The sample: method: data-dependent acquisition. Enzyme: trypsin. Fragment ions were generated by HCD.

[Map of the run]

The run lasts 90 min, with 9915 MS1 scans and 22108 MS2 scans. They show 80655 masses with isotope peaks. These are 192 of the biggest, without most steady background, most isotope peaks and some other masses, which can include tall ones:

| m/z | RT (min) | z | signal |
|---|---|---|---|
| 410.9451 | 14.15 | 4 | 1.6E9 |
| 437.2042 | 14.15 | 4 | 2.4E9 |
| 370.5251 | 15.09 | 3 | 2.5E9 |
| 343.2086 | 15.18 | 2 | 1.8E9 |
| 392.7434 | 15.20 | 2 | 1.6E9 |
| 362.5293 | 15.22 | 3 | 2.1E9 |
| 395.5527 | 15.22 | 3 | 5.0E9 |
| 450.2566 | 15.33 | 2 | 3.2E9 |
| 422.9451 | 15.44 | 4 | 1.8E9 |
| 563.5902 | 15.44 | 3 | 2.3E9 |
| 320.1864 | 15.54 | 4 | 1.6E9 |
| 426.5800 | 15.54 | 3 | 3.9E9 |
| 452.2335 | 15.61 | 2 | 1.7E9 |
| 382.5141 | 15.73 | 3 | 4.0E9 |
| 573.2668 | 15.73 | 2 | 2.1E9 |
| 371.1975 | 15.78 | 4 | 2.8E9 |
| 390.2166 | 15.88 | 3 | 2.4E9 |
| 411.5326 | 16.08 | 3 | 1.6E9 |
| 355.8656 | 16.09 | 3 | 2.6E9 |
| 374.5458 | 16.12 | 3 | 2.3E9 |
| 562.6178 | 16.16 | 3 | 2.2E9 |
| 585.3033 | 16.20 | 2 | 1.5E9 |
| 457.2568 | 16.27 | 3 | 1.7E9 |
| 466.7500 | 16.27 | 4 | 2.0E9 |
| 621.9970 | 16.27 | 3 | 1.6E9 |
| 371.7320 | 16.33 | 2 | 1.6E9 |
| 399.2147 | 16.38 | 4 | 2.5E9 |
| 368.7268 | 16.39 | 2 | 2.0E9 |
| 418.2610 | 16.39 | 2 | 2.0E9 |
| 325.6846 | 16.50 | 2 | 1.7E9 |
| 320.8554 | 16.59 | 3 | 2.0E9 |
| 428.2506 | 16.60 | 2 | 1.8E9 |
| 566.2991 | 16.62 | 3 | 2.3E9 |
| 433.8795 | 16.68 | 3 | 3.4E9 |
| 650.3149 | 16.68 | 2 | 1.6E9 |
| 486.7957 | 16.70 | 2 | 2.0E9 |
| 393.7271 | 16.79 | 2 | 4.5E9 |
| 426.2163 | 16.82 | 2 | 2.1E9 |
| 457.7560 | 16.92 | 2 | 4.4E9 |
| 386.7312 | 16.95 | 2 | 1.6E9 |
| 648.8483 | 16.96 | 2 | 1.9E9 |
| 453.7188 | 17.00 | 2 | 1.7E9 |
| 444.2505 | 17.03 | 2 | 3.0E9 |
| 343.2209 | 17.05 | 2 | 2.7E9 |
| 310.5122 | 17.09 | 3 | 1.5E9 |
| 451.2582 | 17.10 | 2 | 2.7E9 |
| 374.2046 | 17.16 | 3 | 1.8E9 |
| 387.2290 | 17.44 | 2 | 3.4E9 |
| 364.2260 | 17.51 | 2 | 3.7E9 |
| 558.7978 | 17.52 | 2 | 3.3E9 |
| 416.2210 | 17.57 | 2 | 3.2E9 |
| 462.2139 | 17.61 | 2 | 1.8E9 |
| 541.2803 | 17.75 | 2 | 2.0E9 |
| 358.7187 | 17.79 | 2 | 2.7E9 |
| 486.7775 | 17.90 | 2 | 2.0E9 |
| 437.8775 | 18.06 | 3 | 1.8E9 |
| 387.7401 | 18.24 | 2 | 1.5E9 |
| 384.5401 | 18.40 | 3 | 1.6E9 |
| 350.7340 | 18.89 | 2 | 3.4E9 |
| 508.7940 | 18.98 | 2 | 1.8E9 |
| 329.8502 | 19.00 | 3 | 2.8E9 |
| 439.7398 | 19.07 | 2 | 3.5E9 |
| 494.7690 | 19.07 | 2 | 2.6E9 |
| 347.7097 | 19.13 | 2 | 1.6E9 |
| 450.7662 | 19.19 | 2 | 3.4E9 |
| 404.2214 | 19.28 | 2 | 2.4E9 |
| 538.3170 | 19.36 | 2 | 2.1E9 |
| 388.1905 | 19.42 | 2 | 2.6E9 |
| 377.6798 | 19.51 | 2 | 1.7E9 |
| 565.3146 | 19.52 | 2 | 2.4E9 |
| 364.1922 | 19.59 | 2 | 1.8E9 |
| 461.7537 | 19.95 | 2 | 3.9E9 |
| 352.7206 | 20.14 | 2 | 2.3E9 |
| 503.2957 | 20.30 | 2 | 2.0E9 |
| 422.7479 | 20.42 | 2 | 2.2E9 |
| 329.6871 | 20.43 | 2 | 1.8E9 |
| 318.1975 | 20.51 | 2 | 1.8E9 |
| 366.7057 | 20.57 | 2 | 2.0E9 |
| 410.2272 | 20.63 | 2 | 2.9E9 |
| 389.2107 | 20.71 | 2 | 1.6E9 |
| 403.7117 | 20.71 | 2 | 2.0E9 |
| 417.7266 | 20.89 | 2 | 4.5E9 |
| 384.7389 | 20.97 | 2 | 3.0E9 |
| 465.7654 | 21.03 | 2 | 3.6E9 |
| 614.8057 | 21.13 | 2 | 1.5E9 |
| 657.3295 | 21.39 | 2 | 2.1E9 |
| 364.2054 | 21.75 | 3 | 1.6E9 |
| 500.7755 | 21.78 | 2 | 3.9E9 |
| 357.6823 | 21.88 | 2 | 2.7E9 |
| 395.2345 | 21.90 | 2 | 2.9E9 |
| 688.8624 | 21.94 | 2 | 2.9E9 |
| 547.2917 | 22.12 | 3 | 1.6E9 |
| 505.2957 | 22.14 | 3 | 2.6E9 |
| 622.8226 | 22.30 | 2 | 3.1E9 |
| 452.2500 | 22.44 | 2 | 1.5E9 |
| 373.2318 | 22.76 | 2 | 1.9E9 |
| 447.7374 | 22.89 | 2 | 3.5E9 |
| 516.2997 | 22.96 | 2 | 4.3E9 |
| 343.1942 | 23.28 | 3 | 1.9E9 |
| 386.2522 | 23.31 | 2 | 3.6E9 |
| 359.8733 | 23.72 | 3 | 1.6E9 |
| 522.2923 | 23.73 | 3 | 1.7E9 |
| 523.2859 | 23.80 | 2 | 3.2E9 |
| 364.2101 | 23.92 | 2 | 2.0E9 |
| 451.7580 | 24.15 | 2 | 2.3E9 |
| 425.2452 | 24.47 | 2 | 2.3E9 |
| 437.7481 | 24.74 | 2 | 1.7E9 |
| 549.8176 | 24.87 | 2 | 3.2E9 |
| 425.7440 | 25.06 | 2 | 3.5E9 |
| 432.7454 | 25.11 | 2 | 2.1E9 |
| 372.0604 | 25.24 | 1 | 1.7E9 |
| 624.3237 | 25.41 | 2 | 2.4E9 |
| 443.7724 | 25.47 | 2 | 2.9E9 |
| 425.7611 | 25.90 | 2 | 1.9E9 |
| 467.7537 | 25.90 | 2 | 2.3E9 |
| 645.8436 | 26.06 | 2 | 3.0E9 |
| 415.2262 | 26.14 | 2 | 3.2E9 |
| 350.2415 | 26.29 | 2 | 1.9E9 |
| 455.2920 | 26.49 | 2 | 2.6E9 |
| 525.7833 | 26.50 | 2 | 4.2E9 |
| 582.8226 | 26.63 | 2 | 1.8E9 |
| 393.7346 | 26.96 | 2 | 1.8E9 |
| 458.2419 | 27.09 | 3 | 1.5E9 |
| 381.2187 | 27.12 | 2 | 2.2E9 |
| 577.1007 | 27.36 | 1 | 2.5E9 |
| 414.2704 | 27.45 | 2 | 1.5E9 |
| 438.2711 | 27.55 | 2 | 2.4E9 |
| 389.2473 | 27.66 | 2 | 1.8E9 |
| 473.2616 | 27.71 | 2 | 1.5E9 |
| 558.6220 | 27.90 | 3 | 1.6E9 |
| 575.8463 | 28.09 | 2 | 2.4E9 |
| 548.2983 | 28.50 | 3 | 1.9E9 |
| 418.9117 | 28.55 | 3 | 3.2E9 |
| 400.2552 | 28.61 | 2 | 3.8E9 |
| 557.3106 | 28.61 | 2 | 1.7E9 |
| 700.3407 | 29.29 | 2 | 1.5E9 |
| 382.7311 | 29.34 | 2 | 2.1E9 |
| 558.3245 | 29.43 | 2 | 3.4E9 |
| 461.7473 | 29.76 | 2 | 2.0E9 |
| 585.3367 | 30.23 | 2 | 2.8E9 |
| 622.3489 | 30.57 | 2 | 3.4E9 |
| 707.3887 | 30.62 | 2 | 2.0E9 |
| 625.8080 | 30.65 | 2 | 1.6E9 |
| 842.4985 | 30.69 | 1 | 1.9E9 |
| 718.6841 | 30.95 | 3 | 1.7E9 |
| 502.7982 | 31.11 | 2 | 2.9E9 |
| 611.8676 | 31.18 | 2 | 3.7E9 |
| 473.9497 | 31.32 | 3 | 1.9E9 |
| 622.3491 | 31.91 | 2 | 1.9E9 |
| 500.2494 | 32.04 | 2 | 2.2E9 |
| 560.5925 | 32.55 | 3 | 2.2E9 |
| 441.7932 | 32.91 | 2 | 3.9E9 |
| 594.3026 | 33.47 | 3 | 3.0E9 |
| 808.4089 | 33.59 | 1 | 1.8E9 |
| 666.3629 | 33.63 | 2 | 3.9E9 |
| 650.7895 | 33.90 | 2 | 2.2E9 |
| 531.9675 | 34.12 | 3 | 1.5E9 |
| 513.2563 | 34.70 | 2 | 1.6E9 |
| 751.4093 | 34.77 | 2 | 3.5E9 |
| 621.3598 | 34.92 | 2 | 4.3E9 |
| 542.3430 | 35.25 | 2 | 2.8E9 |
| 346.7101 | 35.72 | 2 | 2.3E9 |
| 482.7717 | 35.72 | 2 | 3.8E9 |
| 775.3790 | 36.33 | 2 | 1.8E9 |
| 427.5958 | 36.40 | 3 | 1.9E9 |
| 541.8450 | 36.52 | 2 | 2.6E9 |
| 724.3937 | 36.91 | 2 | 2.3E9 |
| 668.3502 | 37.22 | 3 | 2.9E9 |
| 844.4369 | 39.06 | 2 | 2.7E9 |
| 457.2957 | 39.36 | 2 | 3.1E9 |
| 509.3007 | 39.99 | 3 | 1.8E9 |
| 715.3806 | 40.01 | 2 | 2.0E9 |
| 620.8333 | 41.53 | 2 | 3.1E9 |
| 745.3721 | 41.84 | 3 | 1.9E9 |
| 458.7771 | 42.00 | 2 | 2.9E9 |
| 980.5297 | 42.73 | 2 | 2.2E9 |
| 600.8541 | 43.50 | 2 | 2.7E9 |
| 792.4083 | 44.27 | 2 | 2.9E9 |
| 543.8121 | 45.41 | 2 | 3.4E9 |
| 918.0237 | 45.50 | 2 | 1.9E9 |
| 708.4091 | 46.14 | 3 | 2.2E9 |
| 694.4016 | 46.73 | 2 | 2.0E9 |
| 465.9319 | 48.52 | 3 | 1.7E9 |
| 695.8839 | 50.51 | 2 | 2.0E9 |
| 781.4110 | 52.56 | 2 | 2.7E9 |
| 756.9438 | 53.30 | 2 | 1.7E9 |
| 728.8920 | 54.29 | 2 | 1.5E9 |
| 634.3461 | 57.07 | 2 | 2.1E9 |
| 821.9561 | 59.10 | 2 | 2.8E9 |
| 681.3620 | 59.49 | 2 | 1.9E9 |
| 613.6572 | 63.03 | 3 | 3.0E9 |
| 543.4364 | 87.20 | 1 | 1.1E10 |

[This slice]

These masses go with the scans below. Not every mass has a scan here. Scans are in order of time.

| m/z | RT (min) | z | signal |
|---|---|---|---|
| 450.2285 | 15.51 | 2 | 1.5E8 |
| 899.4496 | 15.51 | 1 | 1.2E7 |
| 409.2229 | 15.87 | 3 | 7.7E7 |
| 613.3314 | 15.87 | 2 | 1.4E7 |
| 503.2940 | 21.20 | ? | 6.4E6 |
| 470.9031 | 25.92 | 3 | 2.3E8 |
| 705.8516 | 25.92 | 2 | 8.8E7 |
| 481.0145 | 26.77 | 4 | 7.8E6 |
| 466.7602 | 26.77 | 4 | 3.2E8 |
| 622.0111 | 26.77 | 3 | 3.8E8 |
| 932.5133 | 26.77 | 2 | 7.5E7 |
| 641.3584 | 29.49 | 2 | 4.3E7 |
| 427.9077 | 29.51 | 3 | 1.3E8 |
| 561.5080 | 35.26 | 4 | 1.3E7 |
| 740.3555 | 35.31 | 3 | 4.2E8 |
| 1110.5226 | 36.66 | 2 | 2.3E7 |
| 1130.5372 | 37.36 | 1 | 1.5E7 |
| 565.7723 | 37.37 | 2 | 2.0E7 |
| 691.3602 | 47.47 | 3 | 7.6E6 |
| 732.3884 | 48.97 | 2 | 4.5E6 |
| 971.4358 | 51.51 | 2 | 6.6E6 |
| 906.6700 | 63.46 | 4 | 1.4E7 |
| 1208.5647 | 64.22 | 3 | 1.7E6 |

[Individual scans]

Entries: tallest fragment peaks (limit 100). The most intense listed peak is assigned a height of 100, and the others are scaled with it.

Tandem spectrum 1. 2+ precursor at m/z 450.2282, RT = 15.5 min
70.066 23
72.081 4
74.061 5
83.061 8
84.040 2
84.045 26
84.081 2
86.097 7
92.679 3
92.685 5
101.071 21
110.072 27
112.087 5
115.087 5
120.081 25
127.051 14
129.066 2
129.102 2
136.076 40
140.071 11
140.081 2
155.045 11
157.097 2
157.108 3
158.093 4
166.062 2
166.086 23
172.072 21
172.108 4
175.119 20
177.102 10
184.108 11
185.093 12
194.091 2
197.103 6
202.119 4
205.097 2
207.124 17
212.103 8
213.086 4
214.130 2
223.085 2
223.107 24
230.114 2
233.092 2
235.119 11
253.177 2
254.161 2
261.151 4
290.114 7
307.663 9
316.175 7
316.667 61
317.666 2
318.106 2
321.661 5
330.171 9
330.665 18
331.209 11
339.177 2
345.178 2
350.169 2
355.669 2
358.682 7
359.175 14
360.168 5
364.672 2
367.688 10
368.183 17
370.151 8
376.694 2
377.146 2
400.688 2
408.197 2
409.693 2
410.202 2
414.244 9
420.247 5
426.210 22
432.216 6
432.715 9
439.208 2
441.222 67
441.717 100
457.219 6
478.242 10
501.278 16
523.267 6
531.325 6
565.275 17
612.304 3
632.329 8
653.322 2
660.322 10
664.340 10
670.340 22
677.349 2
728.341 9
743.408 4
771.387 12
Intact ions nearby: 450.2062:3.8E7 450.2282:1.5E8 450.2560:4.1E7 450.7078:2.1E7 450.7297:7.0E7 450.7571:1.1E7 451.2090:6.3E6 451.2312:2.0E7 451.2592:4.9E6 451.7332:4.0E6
Peptide: QTGRPHGF, very strong
What each peak is: 70.07 is imm. P; 74.06 is imm. T; 84.05 is imm. Q-NH3; 101.07 is a1; 110.07 is imm. H; 112.09 is imm. R-NH3; 120.08 is imm. F; 166.09 is y1; 202.12 is a2; 205.10 is y2-H2O; 207.12 is internal-PH-CO; 212.10 is b2-H2O; 213.09 is b2-NH3; 214.13 is internal-GR; 223.11 is y2; 230.11 is b2; 235.12 is internal-PH; 254.16 is internal-RP; 330.17 is b6-H2O++; 330.67 is b6-NH3++; 339.18 is b6++; 358.68 is b7-H2O++; 359.18 is b7-NH3++; 360.17 is y3; 367.69 is b7++; 426.21 is b4-NH3; 439.21 is y4-H2O; 441.22 is parent-H2O++; 441.72 is parent-NH3++; 457.22 is y4; 523.27 is b5-NH3; 653.32 is y6-NH3; 660.32 is b6-NH3; 670.34 is y6; 677.35 is b6; 771.39 is y7

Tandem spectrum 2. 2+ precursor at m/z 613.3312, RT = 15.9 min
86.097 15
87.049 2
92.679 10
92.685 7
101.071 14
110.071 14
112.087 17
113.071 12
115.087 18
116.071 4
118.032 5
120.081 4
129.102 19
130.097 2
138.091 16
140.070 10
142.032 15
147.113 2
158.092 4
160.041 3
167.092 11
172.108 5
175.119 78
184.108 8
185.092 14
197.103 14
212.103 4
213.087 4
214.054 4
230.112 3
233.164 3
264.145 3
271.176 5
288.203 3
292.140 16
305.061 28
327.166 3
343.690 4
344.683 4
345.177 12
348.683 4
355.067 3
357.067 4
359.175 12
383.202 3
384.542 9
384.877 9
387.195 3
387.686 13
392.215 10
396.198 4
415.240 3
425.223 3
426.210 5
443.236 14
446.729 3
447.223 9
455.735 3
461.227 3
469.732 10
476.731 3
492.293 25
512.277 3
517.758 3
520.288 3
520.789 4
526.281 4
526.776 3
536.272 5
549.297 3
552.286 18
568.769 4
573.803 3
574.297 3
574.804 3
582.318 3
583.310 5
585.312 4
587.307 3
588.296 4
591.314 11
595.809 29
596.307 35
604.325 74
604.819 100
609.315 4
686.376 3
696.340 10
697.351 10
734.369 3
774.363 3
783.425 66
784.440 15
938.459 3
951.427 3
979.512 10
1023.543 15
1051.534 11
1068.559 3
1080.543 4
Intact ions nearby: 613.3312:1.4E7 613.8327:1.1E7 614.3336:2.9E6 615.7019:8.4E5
Compared with scan 1, this peptide measures about 326.21 Da heavier. Recurring here: that scan's b2. Shifted by that mass: scan 1's y1 to 492.29 (y4 here), y3 to 686.38 (y5 here), y4 to 783.43 (y6 here).
Peptide: QTGRPH[+57.0215]GFLR, strong
What each peak is: 86.10 is imm. L/I; 101.07 is a1; 110.07 is imm. H; 112.09 is imm. R-NH3; 120.08 is imm. F; 158.09 is y1-NH3; 175.12 is y1; 212.10 is b2-H2O; 213.09 is b2-NH3; 230.11 is b2; 264.15 is internal-PH[+57.0215]-CO; 271.18 is y2-NH3; 288.20 is y2; 292.14 is internal-PH[+57.0215]; 343.69 is y5++; 359.18 is b6-NH3++; 387.20 is b7-H2O++; 387.69 is b7-NH3++; 392.22 is y6++; 396.20 is b7++; 415.24 is a4; 425.22 is b4-H2O; 426.21 is b4-NH3; 443.24 is b4; 469.73 is b8++; 492.29 is y4; 517.76 is b9-NH3++; 526.28 is b9++; 549.30 is y9++; 604.33 is parent-H2O++; 604.82 is parent-NH3++; 609.32 is internal-PH[+57.0215]GFL; 686.38 is y5; 734.37 is b6; 774.36 is b7-NH3; 783.43 is y6; 938.46 is b8; 979.51 is y8-NH3; 1023.54 is a9; 1051.53 is b9

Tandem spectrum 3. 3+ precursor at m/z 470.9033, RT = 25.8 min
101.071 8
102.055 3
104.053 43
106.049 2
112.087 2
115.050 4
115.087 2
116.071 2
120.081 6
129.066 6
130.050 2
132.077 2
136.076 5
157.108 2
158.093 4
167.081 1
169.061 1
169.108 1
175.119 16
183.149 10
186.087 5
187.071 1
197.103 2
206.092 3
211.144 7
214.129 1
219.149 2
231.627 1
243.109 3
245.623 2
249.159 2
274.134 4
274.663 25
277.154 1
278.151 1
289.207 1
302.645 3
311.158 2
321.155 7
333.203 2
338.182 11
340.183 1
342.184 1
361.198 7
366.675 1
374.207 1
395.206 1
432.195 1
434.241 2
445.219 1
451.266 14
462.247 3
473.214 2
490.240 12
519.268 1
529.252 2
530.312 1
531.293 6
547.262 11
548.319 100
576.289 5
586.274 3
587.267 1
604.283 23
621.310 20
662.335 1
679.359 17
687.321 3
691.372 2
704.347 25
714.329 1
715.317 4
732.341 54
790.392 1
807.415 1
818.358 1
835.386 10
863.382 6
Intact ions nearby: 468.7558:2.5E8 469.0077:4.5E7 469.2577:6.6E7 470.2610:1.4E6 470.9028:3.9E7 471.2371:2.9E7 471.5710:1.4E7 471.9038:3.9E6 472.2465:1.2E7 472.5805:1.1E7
Peptide: RGFEGGQMPLYR, strong; RGFEGGQMPIYR, very weak
What each peak is for the leading candidate: 101.07 is imm. Q; 102.06 is imm. E; 104.05 is imm. M; 112.09 is imm. R-NH3; 115.05 is internal-GG; 120.08 is imm. F; 136.08 is imm. Y; 157.11 is y1-H2O; 158.09 is y1-NH3; 169.06 is internal-EG-H2O; 175.12 is y1; 183.15 is internal-PL-CO; 186.09 is internal-GQ; 187.07 is internal-EG; 197.10 is b2-NH3; 211.14 is internal-PL; 214.13 is b2; 243.11 is internal-GGQ; 245.62 is b4++; 249.16 is internal-LY-CO; 274.13 is b5++; 274.66 is y4++; 277.15 is internal-LY; 302.65 is b6++; 321.16 is y2-NH3; 333.20 is a3; 338.18 is y2; 340.18 is y5++; 342.18 is internal-MPL; 361.20 is b3; 366.68 is b7++; 374.21 is internal-PLY; 432.20 is b8++; 434.24 is y3-NH3; 451.27 is y3; 462.25 is a4; 473.21 is b4-NH3; 490.24 is b4; 519.27 is a5; 529.25 is b5-H2O; 531.29 is y4-NH3; 547.26 is b5; 548.32 is y4; 576.29 is a6; 586.27 is b6-H2O; 604.28 is b6; 662.34 is y5-NH3; 679.36 is y5; 704.35 is a7; 714.33 is b7-H2O; 715.32 is b7-NH3; 732.34 is b7; 790.39 is y6-NH3; 807.42 is y6; 835.39 is a8; 863.38 is b8

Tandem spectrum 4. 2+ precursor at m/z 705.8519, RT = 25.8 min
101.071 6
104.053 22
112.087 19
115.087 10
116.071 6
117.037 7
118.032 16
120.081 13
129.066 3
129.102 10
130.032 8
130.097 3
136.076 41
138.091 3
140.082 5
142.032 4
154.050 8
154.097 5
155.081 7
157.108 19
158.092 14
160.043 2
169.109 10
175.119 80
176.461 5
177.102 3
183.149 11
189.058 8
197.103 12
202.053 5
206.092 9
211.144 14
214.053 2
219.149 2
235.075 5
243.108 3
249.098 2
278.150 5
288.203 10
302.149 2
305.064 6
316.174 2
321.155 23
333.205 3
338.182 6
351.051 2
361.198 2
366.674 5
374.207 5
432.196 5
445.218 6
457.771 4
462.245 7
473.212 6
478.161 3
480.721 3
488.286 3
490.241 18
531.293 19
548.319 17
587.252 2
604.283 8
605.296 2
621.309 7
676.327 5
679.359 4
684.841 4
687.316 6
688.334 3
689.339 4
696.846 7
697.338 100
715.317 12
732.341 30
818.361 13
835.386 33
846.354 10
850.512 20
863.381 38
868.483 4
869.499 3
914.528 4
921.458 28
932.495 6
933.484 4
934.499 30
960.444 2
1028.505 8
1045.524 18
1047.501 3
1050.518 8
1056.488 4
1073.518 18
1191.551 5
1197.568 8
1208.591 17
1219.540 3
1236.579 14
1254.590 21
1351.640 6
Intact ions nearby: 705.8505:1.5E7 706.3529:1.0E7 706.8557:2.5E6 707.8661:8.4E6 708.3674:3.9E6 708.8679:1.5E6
Same neutral mass as scan 3, at another charge and at about the same time. The peaks in common include scan 3's b7, b7++, b8, b8++, y1, y2, y4 and y5.
Peptide: RGFEGGQMPLYR, strong; RGFEGGQMPIYR, very weak
What each peak is for the leading candidate: 101.07 is imm. Q; 104.05 is imm. M; 112.09 is imm. R-NH3; 120.08 is imm. F; 136.08 is imm. Y; 157.11 is y1-H2O; 158.09 is y1-NH3; 175.12 is y1; 183.15 is internal-PL-CO; 197.10 is b2-NH3; 211.14 is internal-PL; 243.11 is internal-GGQ; 321.16 is y2-NH3; 333.21 is a3; 338.18 is y2; 361.20 is b3; 366.67 is b7++; 374.21 is internal-PLY; 432.20 is b8++; 462.25 is a4; 473.21 is b4-NH3; 480.72 is b9++; 490.24 is b4; 531.29 is y4-NH3; 548.32 is y4; 587.25 is b6-NH3; 604.28 is b6; 679.36 is y5; 696.85 is parent-H2O++; 697.34 is parent-NH3++; 715.32 is b7-NH3; 732.34 is b7; 835.39 is a8; 846.35 is b8-NH3; 863.38 is b8; 921.46 is y8; 1045.52 is a10; 1056.49 is b10-NH3; 1073.52 is b10; 1197.57 is y10; 1208.59 is a11; 1236.58 is b11; 1254.59 is y11

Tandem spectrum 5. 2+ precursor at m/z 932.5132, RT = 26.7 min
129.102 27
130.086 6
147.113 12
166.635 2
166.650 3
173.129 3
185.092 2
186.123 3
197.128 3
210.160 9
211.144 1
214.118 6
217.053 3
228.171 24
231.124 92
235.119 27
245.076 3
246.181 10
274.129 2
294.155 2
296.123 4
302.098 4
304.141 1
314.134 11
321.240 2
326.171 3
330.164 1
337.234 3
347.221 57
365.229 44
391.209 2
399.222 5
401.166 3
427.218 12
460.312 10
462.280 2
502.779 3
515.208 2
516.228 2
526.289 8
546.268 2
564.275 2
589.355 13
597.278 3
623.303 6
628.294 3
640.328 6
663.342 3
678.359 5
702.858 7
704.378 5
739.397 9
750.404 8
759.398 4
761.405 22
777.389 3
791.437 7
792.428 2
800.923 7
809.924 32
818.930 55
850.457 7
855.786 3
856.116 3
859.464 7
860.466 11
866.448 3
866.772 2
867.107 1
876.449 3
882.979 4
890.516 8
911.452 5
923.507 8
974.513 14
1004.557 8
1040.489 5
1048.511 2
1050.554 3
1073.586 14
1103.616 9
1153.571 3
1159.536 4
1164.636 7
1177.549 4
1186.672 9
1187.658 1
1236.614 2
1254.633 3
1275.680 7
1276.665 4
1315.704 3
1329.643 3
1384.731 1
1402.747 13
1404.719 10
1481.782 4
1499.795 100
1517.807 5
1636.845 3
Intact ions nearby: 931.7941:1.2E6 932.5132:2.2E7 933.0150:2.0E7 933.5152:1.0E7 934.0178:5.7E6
Peptide: VKHPSEIVNVGDEITVK, very strong
What each peak is: 129.10 is y1-H2O; 130.09 is y1-NH3; 147.11 is y1; 185.09 is internal-PS; 186.12 is internal-VN-CO; 210.16 is b2-H2O; 211.14 is b2-NH3; 214.12 is internal-VN; 228.17 is b2; 235.12 is internal-HP; 245.08 is internal-DE; 246.18 is y2; 296.12 is internal-PSE-H2O; 302.10 is internal-GDE; 314.13 is internal-PSE; 330.16 is internal-SEI; 337.23 is a3; 347.22 is b3-H2O; 365.23 is b3; 401.17 is internal-VGDE; 427.22 is internal-PSEI; 460.31 is y4; 462.28 is b4; 502.78 is b9++; 526.29 is internal-PSEIV; 589.36 is y5; 640.33 is internal-PSEIVN; 678.36 is b6; 702.86 is b13++; 704.38 is y6; 750.40 is y14++; 759.40 is b14++; 761.41 is y7; 791.44 is b7; 800.92 is b15-H2O++; 809.92 is b15++; 818.93 is y15++; 850.46 is b16-H2O++; 859.46 is b16++; 860.47 is y8; 882.98 is y16++; 890.52 is b8; 923.51 is parent-H2O++; 974.51 is y9; 1004.56 is b9; 1073.59 is y10; 1103.62 is b10; 1186.67 is y11; 1275.68 is b12; 1315.70 is y12; 1384.73 is y13-H2O; 1402.75 is y13; 1404.72 is b13; 1481.78 is y14-H2O; 1499.80 is y14; 1517.81 is b14; 1636.85 is y15

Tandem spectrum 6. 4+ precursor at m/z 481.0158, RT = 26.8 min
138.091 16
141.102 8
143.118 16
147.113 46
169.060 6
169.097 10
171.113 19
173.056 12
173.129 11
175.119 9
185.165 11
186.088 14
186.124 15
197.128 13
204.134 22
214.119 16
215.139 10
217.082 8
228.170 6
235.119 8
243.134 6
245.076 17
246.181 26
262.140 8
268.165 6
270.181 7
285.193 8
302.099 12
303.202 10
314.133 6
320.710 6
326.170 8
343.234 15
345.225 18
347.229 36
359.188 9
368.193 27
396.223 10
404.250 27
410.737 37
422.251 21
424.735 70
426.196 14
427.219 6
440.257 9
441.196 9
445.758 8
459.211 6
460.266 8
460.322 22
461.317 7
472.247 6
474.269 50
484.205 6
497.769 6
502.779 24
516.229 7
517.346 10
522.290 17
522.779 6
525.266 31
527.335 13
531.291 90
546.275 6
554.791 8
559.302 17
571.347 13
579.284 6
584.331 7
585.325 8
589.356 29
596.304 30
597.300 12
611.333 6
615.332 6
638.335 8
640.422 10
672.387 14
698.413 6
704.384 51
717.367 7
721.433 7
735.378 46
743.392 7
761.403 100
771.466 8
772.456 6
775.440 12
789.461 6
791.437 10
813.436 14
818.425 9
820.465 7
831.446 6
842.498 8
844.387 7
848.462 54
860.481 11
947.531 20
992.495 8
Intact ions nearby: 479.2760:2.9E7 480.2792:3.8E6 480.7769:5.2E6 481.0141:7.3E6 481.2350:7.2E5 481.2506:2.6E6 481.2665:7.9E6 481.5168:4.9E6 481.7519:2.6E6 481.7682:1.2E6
Relative to scan 5, the neutral mass is about 57.02 Da heavier. Shared peaks include that scan's y1, y2, y5, y6 and y7. Moved by the same mass: scan 5's b2 to 285.19, b3 to 422.25, b6 to 735.38, b7 to 848.46, b8 to 947.53.
Peptide: [+57.0215]-VKHPSEIVNVGDEITVK, weak; VK[+57.0215]HPSEIVNVGDEITVK, very weak
What each peak is for the leading candidate: 147.11 is y1; 173.06 is internal-GD; 186.12 is internal-VN-CO; 197.13 is internal-IT-H2O; 214.12 is internal-VN; 215.14 is internal-IT; 217.08 is internal-SE; 228.17 is y2-H2O; 235.12 is internal-HP; 243.13 is internal-EI; 245.08 is internal-DE; 246.18 is y2; 268.17 is b2-NH3; 285.19 is b2; 302.10 is internal-GDE; 314.13 is internal-PSE; 347.23 is y3; 359.19 is b6-H2O++; 368.19 is b6++; 422.25 is b3; 424.74 is b7++; 427.22 is internal-PSEI; 459.21 is internal-DEIT; 474.27 is b8++; 522.29 is b9-H2O++; 522.78 is b9-NH3++; 531.29 is b9++; 571.35 is y5-H2O; 585.33 is y11-NH3++; 589.36 is y5; 704.38 is y6; 717.37 is b6-H2O; 735.38 is b6; 743.39 is y7-H2O; 761.40 is y7; 820.47 is a7; 848.46 is b7; 947.53 is b8

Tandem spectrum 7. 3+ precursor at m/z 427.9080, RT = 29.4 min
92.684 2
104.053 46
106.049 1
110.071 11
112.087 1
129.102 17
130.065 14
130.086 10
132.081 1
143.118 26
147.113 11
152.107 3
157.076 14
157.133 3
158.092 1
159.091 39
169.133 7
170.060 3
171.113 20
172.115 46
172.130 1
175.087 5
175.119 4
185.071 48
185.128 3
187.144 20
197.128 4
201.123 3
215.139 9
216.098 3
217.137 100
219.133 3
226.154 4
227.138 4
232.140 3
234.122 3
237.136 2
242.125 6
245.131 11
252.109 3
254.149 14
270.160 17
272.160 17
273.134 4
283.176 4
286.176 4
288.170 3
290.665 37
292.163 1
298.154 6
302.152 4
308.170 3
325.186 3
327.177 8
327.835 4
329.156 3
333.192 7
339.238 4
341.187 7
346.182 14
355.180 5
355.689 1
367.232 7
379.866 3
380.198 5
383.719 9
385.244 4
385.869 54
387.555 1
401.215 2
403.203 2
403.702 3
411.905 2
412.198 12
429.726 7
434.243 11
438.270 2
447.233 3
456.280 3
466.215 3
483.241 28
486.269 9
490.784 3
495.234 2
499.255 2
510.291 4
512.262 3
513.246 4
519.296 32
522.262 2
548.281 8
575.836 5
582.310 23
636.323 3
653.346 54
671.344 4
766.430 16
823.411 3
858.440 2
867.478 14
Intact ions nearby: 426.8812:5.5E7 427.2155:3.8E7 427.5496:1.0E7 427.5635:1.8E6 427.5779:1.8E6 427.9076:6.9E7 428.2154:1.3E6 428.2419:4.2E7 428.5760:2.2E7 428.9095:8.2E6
Peptide: MIGLTIAVHNGR, very strong
What each peak is: 104.05 is imm. M; 110.07 is imm. H; 112.09 is imm. R-NH3; 158.09 is y1-NH3; 175.12 is y1; 217.14 is a2; 232.14 is y2; 242.13 is y4++; 245.13 is b2; 254.15 is internal-GLT-H2O; 272.16 is internal-GLT; 286.18 is internal-TIA; 302.15 is b3; 308.17 is internal-AVH; 327.18 is y6++; 329.16 is y3-NH3; 346.18 is y3; 383.72 is y7++; 385.24 is internal-IGLT; 434.24 is y8++; 466.22 is y4-NH3; 483.24 is y4; 490.78 is y9++; 510.29 is y10-H2O++; 519.30 is y10++; 575.84 is y11++; 582.31 is y5; 636.32 is y6-NH3; 653.35 is y6; 766.43 is y7; 867.48 is y8

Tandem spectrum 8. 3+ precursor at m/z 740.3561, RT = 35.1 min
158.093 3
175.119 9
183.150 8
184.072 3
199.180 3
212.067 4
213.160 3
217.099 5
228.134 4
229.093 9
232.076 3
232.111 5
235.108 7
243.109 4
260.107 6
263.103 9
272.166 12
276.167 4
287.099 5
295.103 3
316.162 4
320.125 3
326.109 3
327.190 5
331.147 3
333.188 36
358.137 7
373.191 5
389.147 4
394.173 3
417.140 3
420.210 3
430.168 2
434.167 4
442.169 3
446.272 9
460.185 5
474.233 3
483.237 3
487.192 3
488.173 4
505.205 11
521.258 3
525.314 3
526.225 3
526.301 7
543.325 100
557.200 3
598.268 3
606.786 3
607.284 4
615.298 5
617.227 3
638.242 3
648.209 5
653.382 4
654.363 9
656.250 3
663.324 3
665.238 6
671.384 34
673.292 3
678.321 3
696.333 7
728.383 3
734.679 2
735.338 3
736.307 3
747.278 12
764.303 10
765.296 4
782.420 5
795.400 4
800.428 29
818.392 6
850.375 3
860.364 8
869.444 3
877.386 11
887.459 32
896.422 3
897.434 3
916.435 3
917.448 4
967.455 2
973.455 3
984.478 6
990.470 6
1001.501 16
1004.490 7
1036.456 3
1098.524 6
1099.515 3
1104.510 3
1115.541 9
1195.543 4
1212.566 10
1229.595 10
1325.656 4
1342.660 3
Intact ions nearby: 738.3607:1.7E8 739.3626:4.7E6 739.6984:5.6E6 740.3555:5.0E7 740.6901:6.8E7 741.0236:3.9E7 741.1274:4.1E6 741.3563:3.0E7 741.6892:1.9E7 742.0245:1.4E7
Peptide: FDGNAC[+57.0215]VILNNNSEQPIGTR, weak; FDGNAC[+57.0215]VLLNNNSEQPIGTR, weak
What each peak is for the leading candidate: 158.09 is y1-NH3; 175.12 is y1; 213.16 is internal-VI; 228.13 is internal-LN; 229.09 is internal-NN; 232.08 is internal-AC[+57.0215]; 232.11 is internal-C[+57.0215]V-CO; 235.11 is a2; 243.11 is internal-GNA; 260.11 is internal-C[+57.0215]V; 263.10 is b2; 272.17 is y5++; 276.17 is y2; 287.10 is internal-DGN; 316.16 is y3-NH3; 320.13 is b3; 327.19 is y6-H2O++; 333.19 is y3; 358.14 is internal-DGNA; 373.19 is internal-C[+57.0215]VI; 417.14 is b4-NH3; 430.17 is internal-NNNS; 434.17 is b4; 446.27 is y4; 487.19 is b5-H2O; 488.17 is b5-NH3; 505.21 is b5; 525.31 is y5-H2O; 526.30 is y5-NH3; 543.33 is y5; 606.79 is y11-NH3++; 607.28 is y11-NH3++ isotope; 615.30 is y11++; 648.21 is b6-NH3; 654.36 is y6-NH3; 663.32 is y12-NH3++; 665.24 is b6; 671.38 is y6; 728.38 is y13++; 734.68 is parent-NH3+++; 736.31 is a7; 747.28 is b7-NH3; 764.30 is b7; 782.42 is y7-H2O; 800.43 is y7; 860.36 is b8-NH3; 869.44 is y8-H2O; 877.39 is b8; 887.46 is y8; 973.46 is b9-NH3; 984.48 is y9-NH3; 990.47 is b9; 1001.50 is y9; 1098.52 is y10-NH3; 1104.51 is b10; 1115.54 is y10; 1212.57 is y11-NH3; 1229.60 is y11; 1325.66 is y12-NH3; 1342.66 is y12

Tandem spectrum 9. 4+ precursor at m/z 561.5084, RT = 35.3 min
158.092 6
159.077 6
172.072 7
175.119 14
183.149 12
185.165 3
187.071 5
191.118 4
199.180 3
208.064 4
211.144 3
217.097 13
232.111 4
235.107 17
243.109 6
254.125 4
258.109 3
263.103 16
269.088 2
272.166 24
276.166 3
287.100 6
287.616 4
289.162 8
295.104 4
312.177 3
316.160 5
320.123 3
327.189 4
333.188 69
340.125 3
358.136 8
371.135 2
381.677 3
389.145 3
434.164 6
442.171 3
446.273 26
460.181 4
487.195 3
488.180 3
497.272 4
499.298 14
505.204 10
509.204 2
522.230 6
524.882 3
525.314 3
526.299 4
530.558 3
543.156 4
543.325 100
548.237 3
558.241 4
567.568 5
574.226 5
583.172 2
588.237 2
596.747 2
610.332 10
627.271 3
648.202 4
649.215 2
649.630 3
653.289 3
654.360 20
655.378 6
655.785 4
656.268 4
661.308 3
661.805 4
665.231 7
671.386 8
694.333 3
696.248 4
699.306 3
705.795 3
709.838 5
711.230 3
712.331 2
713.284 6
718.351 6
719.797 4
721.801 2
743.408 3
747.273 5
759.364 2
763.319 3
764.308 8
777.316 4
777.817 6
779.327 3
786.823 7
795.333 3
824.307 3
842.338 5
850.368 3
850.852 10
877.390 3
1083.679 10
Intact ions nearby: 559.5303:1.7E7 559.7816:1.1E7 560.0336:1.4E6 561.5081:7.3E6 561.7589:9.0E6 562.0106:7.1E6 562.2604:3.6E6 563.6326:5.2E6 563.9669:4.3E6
Peptide: FDGNAC[+57.0215]VILNNNSEQPIGTR with an aluminium ion in place of three protons (+23.958 Da) (unlocalised), weak; FDGNAC[+57.0215]VLLNNNSEQPIGTR, carrying an aluminium ion in place of three protons (+23.958 Da) at an undetermined site, weak
What each peak is for the leading candidate: 158.09 is y1-NH3; 159.08 is internal-GT; 172.07 is internal-GN; 175.12 is y1; 183.15 is internal-PI-CO; 211.14 is internal-PI; 235.11 is a2; 243.11 is internal-GNA; 263.10 is b2; 272.17 is y5++; 276.17 is y2; 287.10 is internal-DGN; 316.16 is y3-NH3; 320.12 is b3; 327.19 is y6-H2O++; 333.19 is y3; 358.14 is internal-DGNA; 434.16 is b4; 446.27 is y4; 487.20 is b5-H2O; 488.18 is b5-NH3; 505.20 is b5; 525.31 is y5-H2O; 526.30 is y5-NH3; 543.33 is y5; 627.27 is y11++; 648.20 is b6-NH3; 654.36 is y6-NH3; 665.23 is b6; 671.39 is y6; 747.27 is b7-NH3; 764.31 is b7; 877.39 is b8

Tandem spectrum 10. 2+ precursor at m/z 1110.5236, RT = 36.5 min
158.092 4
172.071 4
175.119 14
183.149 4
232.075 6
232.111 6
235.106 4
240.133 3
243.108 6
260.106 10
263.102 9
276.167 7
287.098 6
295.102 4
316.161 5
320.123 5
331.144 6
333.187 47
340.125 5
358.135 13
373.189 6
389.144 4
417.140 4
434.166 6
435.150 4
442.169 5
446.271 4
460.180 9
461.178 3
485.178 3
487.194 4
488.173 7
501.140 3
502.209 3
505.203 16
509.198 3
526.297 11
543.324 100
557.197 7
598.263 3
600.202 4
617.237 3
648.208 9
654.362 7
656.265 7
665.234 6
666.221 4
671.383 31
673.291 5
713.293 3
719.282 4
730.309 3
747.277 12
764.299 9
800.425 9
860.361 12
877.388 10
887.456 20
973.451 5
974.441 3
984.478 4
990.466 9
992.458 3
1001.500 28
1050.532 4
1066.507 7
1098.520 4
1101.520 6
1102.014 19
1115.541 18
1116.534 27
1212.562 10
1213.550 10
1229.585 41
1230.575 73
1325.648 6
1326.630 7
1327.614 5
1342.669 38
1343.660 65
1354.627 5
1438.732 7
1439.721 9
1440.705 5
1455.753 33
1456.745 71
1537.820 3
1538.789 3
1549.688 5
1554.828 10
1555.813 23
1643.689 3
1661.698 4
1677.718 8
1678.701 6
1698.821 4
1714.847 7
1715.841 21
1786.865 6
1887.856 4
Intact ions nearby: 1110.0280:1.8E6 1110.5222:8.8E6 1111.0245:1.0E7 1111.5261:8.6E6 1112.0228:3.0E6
Peptide: FDGNAC[+57.0215]VILN[+0.9840]NNSEQPIGTR, moderate; FDGNAC[+57.0215]VILNN[+0.9840]NSEQPIGTR, very weak; FDGNAC[+57.0215]VLLNN[+0.9840]NSEQPIGTR, very weak
What each peak is for the leading candidate: 158.09 is y1-NH3; 172.07 is internal-GN; 175.12 is y1; 232.08 is internal-AC[+57.0215]; 232.11 is internal-C[+57.0215]V-CO; 235.11 is a2; 243.11 is internal-GNA; 260.11 is internal-C[+57.0215]V; 263.10 is b2; 276.17 is y2; 287.10 is internal-DGN; 316.16 is y3-NH3; 320.12 is b3; 331.14 is internal-AC[+57.0215]V; 333.19 is y3; 358.14 is internal-DGNA; 373.19 is internal-C[+57.0215]VI; 417.14 is b4-NH3; 434.17 is b4; 446.27 is y4; 487.19 is b5-H2O; 488.17 is b5-NH3; 505.20 is b5; 526.30 is y5-NH3; 543.32 is y5; 648.21 is b6-NH3; 654.36 is y6-NH3; 665.23 is b6; 671.38 is y6; 747.28 is b7-NH3; 764.30 is b7; 800.43 is y7; 860.36 is b8-NH3; 877.39 is b8; 887.46 is y8; 973.45 is b9-NH3; 984.48 is y9-NH3; 990.47 is b9; 1001.50 is y9; 1098.52 is y10-NH3; 1101.52 is parent-H2O++; 1102.01 is parent-NH3++; 1115.54 is y10; 1212.56 is y11-H2O; 1213.55 is y11-NH3; 1230.58 is y11; 1325.65 is y12-H2O; 1326.63 is y12-NH3; 1343.66 is y12; 1438.73 is y13-H2O; 1439.72 is y13-NH3; 1456.75 is y13; 1538.79 is y14-NH3; 1555.81 is y14; 1677.72 is b15; 1698.82 is y15-NH3; 1715.84 is y15; 1786.87 is y16; 1887.86 is b17

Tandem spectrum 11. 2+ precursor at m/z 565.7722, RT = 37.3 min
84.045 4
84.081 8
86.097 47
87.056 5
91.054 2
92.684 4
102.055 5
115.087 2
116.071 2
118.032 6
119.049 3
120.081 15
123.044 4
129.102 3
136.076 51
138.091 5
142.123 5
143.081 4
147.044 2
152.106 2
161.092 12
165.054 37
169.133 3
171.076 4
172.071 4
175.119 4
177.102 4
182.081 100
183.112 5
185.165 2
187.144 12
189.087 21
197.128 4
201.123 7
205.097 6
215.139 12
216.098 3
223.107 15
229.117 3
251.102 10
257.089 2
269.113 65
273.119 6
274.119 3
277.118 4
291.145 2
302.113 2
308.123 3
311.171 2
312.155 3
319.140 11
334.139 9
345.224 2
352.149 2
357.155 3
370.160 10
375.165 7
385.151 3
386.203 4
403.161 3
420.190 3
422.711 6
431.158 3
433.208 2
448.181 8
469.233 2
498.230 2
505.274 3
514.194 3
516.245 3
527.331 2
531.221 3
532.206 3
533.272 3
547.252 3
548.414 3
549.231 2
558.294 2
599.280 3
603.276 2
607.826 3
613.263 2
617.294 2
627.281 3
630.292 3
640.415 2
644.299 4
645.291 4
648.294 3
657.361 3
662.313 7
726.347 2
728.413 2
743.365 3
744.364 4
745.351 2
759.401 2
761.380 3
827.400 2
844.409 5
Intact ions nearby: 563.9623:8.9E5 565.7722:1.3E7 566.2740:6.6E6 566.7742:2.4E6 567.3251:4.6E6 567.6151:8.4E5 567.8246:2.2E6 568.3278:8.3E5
Peptide: LTNGFEVTSY, very strong
What each peak is: 84.05 is imm. E-H2O; 86.10 is imm. L/I; 87.06 is imm. N; 102.06 is imm. E; 120.08 is imm. F; 136.08 is imm. Y; 161.09 is internal-TS-CO; 171.08 is internal-TS-H2O; 172.07 is internal-NG; 177.10 is internal-GF-CO; 182.08 is y1; 183.11 is internal-VT-H2O; 187.14 is a2; 189.09 is internal-TS; 197.13 is b2-H2O; 201.12 is internal-VT; 205.10 is internal-GF; 215.14 is b2; 216.10 is internal-TN; 229.12 is internal-EV; 251.10 is y2-H2O; 269.11 is y2; 273.12 is internal-TNG; 277.12 is internal-FE; 311.17 is b3-H2O; 312.16 is b3-NH3; 319.14 is internal-NGF; 334.14 is internal-GFE; 352.15 is y3-H2O; 370.16 is y3; 386.20 is b4; 420.19 is internal-TNGF; 433.21 is internal-GFEV; 448.18 is internal-NGFE; 469.23 is y4; 505.27 is a5; 516.25 is b5-NH3; 533.27 is b5; 644.30 is b6-H2O; 645.29 is b6-NH3; 662.31 is b6; 743.37 is b7-H2O; 761.38 is b7

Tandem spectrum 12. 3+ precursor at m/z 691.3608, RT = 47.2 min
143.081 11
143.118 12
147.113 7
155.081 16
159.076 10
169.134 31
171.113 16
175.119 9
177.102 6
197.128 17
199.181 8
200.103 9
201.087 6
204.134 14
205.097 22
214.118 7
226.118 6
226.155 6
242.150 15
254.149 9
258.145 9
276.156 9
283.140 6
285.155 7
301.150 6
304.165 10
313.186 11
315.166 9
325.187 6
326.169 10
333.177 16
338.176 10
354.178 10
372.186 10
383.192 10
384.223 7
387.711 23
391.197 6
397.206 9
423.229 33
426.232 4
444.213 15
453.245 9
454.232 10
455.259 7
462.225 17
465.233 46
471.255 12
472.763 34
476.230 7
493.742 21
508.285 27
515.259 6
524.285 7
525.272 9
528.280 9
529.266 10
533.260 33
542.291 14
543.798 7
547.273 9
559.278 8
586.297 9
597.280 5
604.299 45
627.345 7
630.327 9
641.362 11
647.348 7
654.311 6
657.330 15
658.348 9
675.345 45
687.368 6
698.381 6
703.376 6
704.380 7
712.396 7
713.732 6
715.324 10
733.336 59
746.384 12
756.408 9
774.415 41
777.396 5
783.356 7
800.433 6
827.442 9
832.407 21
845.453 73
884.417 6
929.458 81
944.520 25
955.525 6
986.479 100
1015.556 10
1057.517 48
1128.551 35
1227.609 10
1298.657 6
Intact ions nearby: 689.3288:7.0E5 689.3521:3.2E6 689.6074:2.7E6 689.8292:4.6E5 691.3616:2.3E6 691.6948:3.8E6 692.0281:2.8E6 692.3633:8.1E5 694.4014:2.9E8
Peptide: FGVSAAAAVAVAAGPVEAAEE[+57.0215]K, very weak; FGVSAAAAVAVAAGPVEAAEEK[+57.0215], very weak; FGVSAAAAVAVAAGPVEAAE[+57.0215]EK, very weak
What each peak is for the leading candidate: 143.08 is internal-AA; 143.12 is internal-AV-CO; 147.11 is y1; 155.08 is internal-GP; 159.08 is internal-SA; 169.13 is internal-PV-CO; 171.11 is internal-AV; 177.10 is a2; 197.13 is internal-PV; 200.10 is internal-AAG; 201.09 is internal-EA; 205.10 is b2; 214.12 is internal-AAA; 226.12 is internal-AGP; 242.15 is internal-AAV; 254.15 is internal-GPV; 258.15 is internal-VSA; 285.16 is internal-AAAA; 301.15 is internal-SAAA; 304.17 is b3; 313.19 is internal-AAAV; 315.17 is y2-H2O; 325.19 is internal-AGPV; 326.17 is internal-PVE; 333.18 is y2; 383.19 is internal-GPVE; 391.20 is b4; 397.21 is internal-PVEA; 444.21 is y3-H2O; 465.23 is y8++; 493.74 is y9++; 515.26 is b6-H2O; 529.27 is y10++; 533.26 is y4; 586.30 is b7-H2O; 647.35 is a8; 657.33 is b8-H2O; 675.35 is b8; 715.32 is y6-H2O; 733.34 is y6; 756.41 is b9-H2O; 774.42 is b9; 827.44 is b10-H2O; 832.41 is y7; 845.45 is b10; 929.46 is y8; 944.52 is b11; 986.48 is y9; 1015.56 is b12; 1057.52 is y10; 1128.55 is y11; 1298.66 is y13

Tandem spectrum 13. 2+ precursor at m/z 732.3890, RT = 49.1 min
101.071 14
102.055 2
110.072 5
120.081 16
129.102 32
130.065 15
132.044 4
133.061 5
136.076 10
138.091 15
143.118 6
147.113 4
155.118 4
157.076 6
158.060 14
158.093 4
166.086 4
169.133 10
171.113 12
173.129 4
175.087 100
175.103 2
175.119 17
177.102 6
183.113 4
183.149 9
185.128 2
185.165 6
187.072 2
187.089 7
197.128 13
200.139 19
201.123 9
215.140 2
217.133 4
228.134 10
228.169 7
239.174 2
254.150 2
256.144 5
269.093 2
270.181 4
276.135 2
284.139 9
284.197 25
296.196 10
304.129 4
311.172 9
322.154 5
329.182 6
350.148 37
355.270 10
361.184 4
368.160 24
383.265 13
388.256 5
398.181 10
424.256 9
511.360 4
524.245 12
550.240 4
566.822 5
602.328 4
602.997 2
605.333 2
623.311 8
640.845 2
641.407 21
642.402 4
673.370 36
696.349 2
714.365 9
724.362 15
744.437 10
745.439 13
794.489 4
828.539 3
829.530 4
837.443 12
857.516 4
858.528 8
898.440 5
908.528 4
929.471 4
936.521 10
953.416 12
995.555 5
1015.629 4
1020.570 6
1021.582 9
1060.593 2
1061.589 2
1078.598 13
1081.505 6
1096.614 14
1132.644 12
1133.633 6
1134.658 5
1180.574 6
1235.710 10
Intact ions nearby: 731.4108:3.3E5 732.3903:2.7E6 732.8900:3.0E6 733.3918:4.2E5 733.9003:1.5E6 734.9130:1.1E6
Peptide: LGIVKPWNSTWY, very strong
What each peak is: 136.08 is imm. Y; 143.12 is a2; 171.11 is b2; 284.20 is b3; 296.20 is b6-NH3++; 350.15 is y2-H2O; 355.27 is a4; 368.16 is y2; 383.27 is b4; 511.36 is b5; 794.49 is b7; 908.53 is b8; 953.42 is y7; 995.56 is b9; 1078.60 is b10-H2O; 1081.51 is y8; 1096.61 is b10; 1180.57 is y9

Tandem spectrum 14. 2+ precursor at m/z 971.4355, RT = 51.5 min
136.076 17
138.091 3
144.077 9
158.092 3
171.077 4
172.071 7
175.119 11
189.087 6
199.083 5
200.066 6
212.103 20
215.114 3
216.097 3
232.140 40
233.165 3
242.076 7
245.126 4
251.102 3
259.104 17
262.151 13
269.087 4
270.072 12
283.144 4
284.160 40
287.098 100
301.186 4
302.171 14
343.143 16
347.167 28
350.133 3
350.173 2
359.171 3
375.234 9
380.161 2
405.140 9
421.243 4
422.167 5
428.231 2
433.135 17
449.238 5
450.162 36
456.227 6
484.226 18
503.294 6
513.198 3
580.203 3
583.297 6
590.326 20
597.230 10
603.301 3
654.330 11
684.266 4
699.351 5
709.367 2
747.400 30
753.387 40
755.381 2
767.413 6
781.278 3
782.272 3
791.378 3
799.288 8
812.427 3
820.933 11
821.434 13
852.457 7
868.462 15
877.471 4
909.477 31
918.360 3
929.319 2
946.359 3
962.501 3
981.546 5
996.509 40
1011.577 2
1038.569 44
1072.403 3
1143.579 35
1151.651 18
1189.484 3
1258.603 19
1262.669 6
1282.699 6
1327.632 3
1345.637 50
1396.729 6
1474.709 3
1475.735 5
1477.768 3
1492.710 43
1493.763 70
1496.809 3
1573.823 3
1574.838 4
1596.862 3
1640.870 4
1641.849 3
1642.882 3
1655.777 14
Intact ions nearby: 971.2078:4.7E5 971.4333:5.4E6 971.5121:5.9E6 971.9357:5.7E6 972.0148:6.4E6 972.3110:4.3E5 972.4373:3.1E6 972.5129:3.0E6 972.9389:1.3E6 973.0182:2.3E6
Peptide: [+57.0215]-NDYFSDFSGVYSQISR, weak; ND[+57.0215]YFSDFSGVYSQISR, very weak
What each peak is for the leading candidate: 136.08 is imm. Y; 144.08 is a1; 158.09 is y1-NH3; 172.07 is b1; 175.12 is y1; 216.10 is internal-SQ; 245.13 is y2-NH3; 251.10 is internal-YS; 259.10 is a2; 262.15 is y2; 269.09 is b2-H2O; 270.07 is b2-NH3; 287.10 is b2; 350.13 is internal-FSD; 350.17 is internal-VYS; 375.23 is y3; 422.17 is a3; 433.14 is b3-NH3; 450.16 is b3; 503.29 is y4; 513.20 is internal-DYFS; 580.20 is b4-NH3; 590.33 is y5; 597.23 is b4; 684.27 is b5; 753.39 is y6; 781.28 is b6-H2O; 799.29 is b6; 852.46 is y7; 909.48 is y8; 918.36 is a7; 946.36 is b7; 996.51 is y9; 1072.40 is b9-H2O; 1143.58 is y10; 1189.48 is b10; 1258.60 is y11; 1327.63 is y12-H2O; 1345.64 is y12; 1492.71 is y13; 1655.78 is y14

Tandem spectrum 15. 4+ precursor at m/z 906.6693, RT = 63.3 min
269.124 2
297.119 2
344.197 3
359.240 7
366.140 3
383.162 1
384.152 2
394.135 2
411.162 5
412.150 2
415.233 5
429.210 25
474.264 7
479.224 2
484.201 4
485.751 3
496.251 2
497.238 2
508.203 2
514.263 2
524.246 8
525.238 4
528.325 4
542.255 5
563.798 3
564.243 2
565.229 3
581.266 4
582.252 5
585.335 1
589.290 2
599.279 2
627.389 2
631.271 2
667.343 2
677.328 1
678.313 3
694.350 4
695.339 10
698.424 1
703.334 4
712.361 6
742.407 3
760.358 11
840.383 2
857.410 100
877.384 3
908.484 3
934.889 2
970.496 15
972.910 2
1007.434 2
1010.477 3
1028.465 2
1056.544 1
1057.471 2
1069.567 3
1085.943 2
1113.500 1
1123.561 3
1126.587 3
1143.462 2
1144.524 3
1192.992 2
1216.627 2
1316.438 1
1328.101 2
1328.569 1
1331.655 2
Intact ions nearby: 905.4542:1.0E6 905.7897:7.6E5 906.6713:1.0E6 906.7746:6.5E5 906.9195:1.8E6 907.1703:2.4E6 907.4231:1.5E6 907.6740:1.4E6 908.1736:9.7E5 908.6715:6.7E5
Peptide: AINENEC[+57.0215]LTC[+57.0215]DFEYYRTNRFGINELYYR, very weak
What each peak is: 429.21 is y6++; 485.75 is y7++; 514.26 is y8++; 524.25 is b5-H2O; 542.26 is b5; 840.38 is y6-NH3; 857.41 is y6; 970.50 is y7

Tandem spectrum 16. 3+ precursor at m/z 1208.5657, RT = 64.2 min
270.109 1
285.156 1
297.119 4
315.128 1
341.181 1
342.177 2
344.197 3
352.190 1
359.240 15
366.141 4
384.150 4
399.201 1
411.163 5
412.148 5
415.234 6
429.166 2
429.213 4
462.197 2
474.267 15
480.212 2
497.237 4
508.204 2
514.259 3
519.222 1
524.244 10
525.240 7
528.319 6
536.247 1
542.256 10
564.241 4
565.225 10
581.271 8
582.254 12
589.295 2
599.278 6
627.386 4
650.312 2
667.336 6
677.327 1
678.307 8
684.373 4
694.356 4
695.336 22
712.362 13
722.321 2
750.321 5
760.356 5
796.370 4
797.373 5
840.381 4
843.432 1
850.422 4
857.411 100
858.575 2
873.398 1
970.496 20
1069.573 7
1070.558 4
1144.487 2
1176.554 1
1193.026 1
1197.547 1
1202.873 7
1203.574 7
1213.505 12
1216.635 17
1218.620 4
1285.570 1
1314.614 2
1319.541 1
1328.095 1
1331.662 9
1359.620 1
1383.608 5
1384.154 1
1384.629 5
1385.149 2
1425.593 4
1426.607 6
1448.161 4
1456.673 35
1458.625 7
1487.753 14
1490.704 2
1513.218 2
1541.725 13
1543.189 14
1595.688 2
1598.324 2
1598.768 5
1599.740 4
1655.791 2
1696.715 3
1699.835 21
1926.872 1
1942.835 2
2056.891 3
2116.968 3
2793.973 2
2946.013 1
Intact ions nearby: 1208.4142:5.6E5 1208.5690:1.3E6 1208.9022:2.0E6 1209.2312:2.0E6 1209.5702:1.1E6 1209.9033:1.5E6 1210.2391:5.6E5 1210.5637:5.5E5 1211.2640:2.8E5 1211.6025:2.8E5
Peptide: unidentified

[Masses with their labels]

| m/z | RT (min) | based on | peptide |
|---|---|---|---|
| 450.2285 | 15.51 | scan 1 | QTGRPHGF |
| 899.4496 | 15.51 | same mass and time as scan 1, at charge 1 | QTGRPHGF |
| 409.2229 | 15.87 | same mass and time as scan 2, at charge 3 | QTGRPH[+57.0215]GFLR |
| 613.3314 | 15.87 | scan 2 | QTGRPH[+57.0215]GFLR |
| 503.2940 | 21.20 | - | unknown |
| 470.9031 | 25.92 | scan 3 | RGFEGGQMPLYR |
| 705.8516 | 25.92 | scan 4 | RGFEGGQMPLYR |
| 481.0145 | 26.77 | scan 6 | [+57.0215]-VKHPSEIVNVGDEITVK (uncertain) |
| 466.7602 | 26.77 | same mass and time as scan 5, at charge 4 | VKHPSEIVNVGDEITVK |
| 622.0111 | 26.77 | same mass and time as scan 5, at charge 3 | VKHPSEIVNVGDEITVK |
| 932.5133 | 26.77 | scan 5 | VKHPSEIVNVGDEITVK |
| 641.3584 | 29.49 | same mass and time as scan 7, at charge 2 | MIGLTIAVHNGR |
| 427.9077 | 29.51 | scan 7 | MIGLTIAVHNGR |
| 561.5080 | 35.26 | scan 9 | FDGNAC[+57.0215]VILNNNSEQPIGTR, carrying an aluminium ion in place of three protons (+23.958 Da) at an undetermined site (I or L uncertain) |
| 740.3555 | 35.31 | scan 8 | FDGNAC[+57.0215]VILNNNSEQPIGTR (I or L uncertain) |
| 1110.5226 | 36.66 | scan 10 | FDGNAC[+57.0215]VILN[+0.9840]NNSEQPIGTR (site uncertain) |
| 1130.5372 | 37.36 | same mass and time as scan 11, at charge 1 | LTNGFEVTSY |
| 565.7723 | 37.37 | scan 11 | LTNGFEVTSY |
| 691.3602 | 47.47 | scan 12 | FGVSAAAAVAVAAGPVEAAEE[+57.0215]K (only a guess) |
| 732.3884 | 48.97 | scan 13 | LGIVKPWNSTWY |
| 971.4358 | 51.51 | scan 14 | [+57.0215]-NDYFSDFSGVYSQISR (uncertain) |
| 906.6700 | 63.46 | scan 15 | AINENEC[+57.0215]LTC[+57.0215]DFEYYRTNRFGINELYYR (only a guess) |
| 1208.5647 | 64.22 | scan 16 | unknown |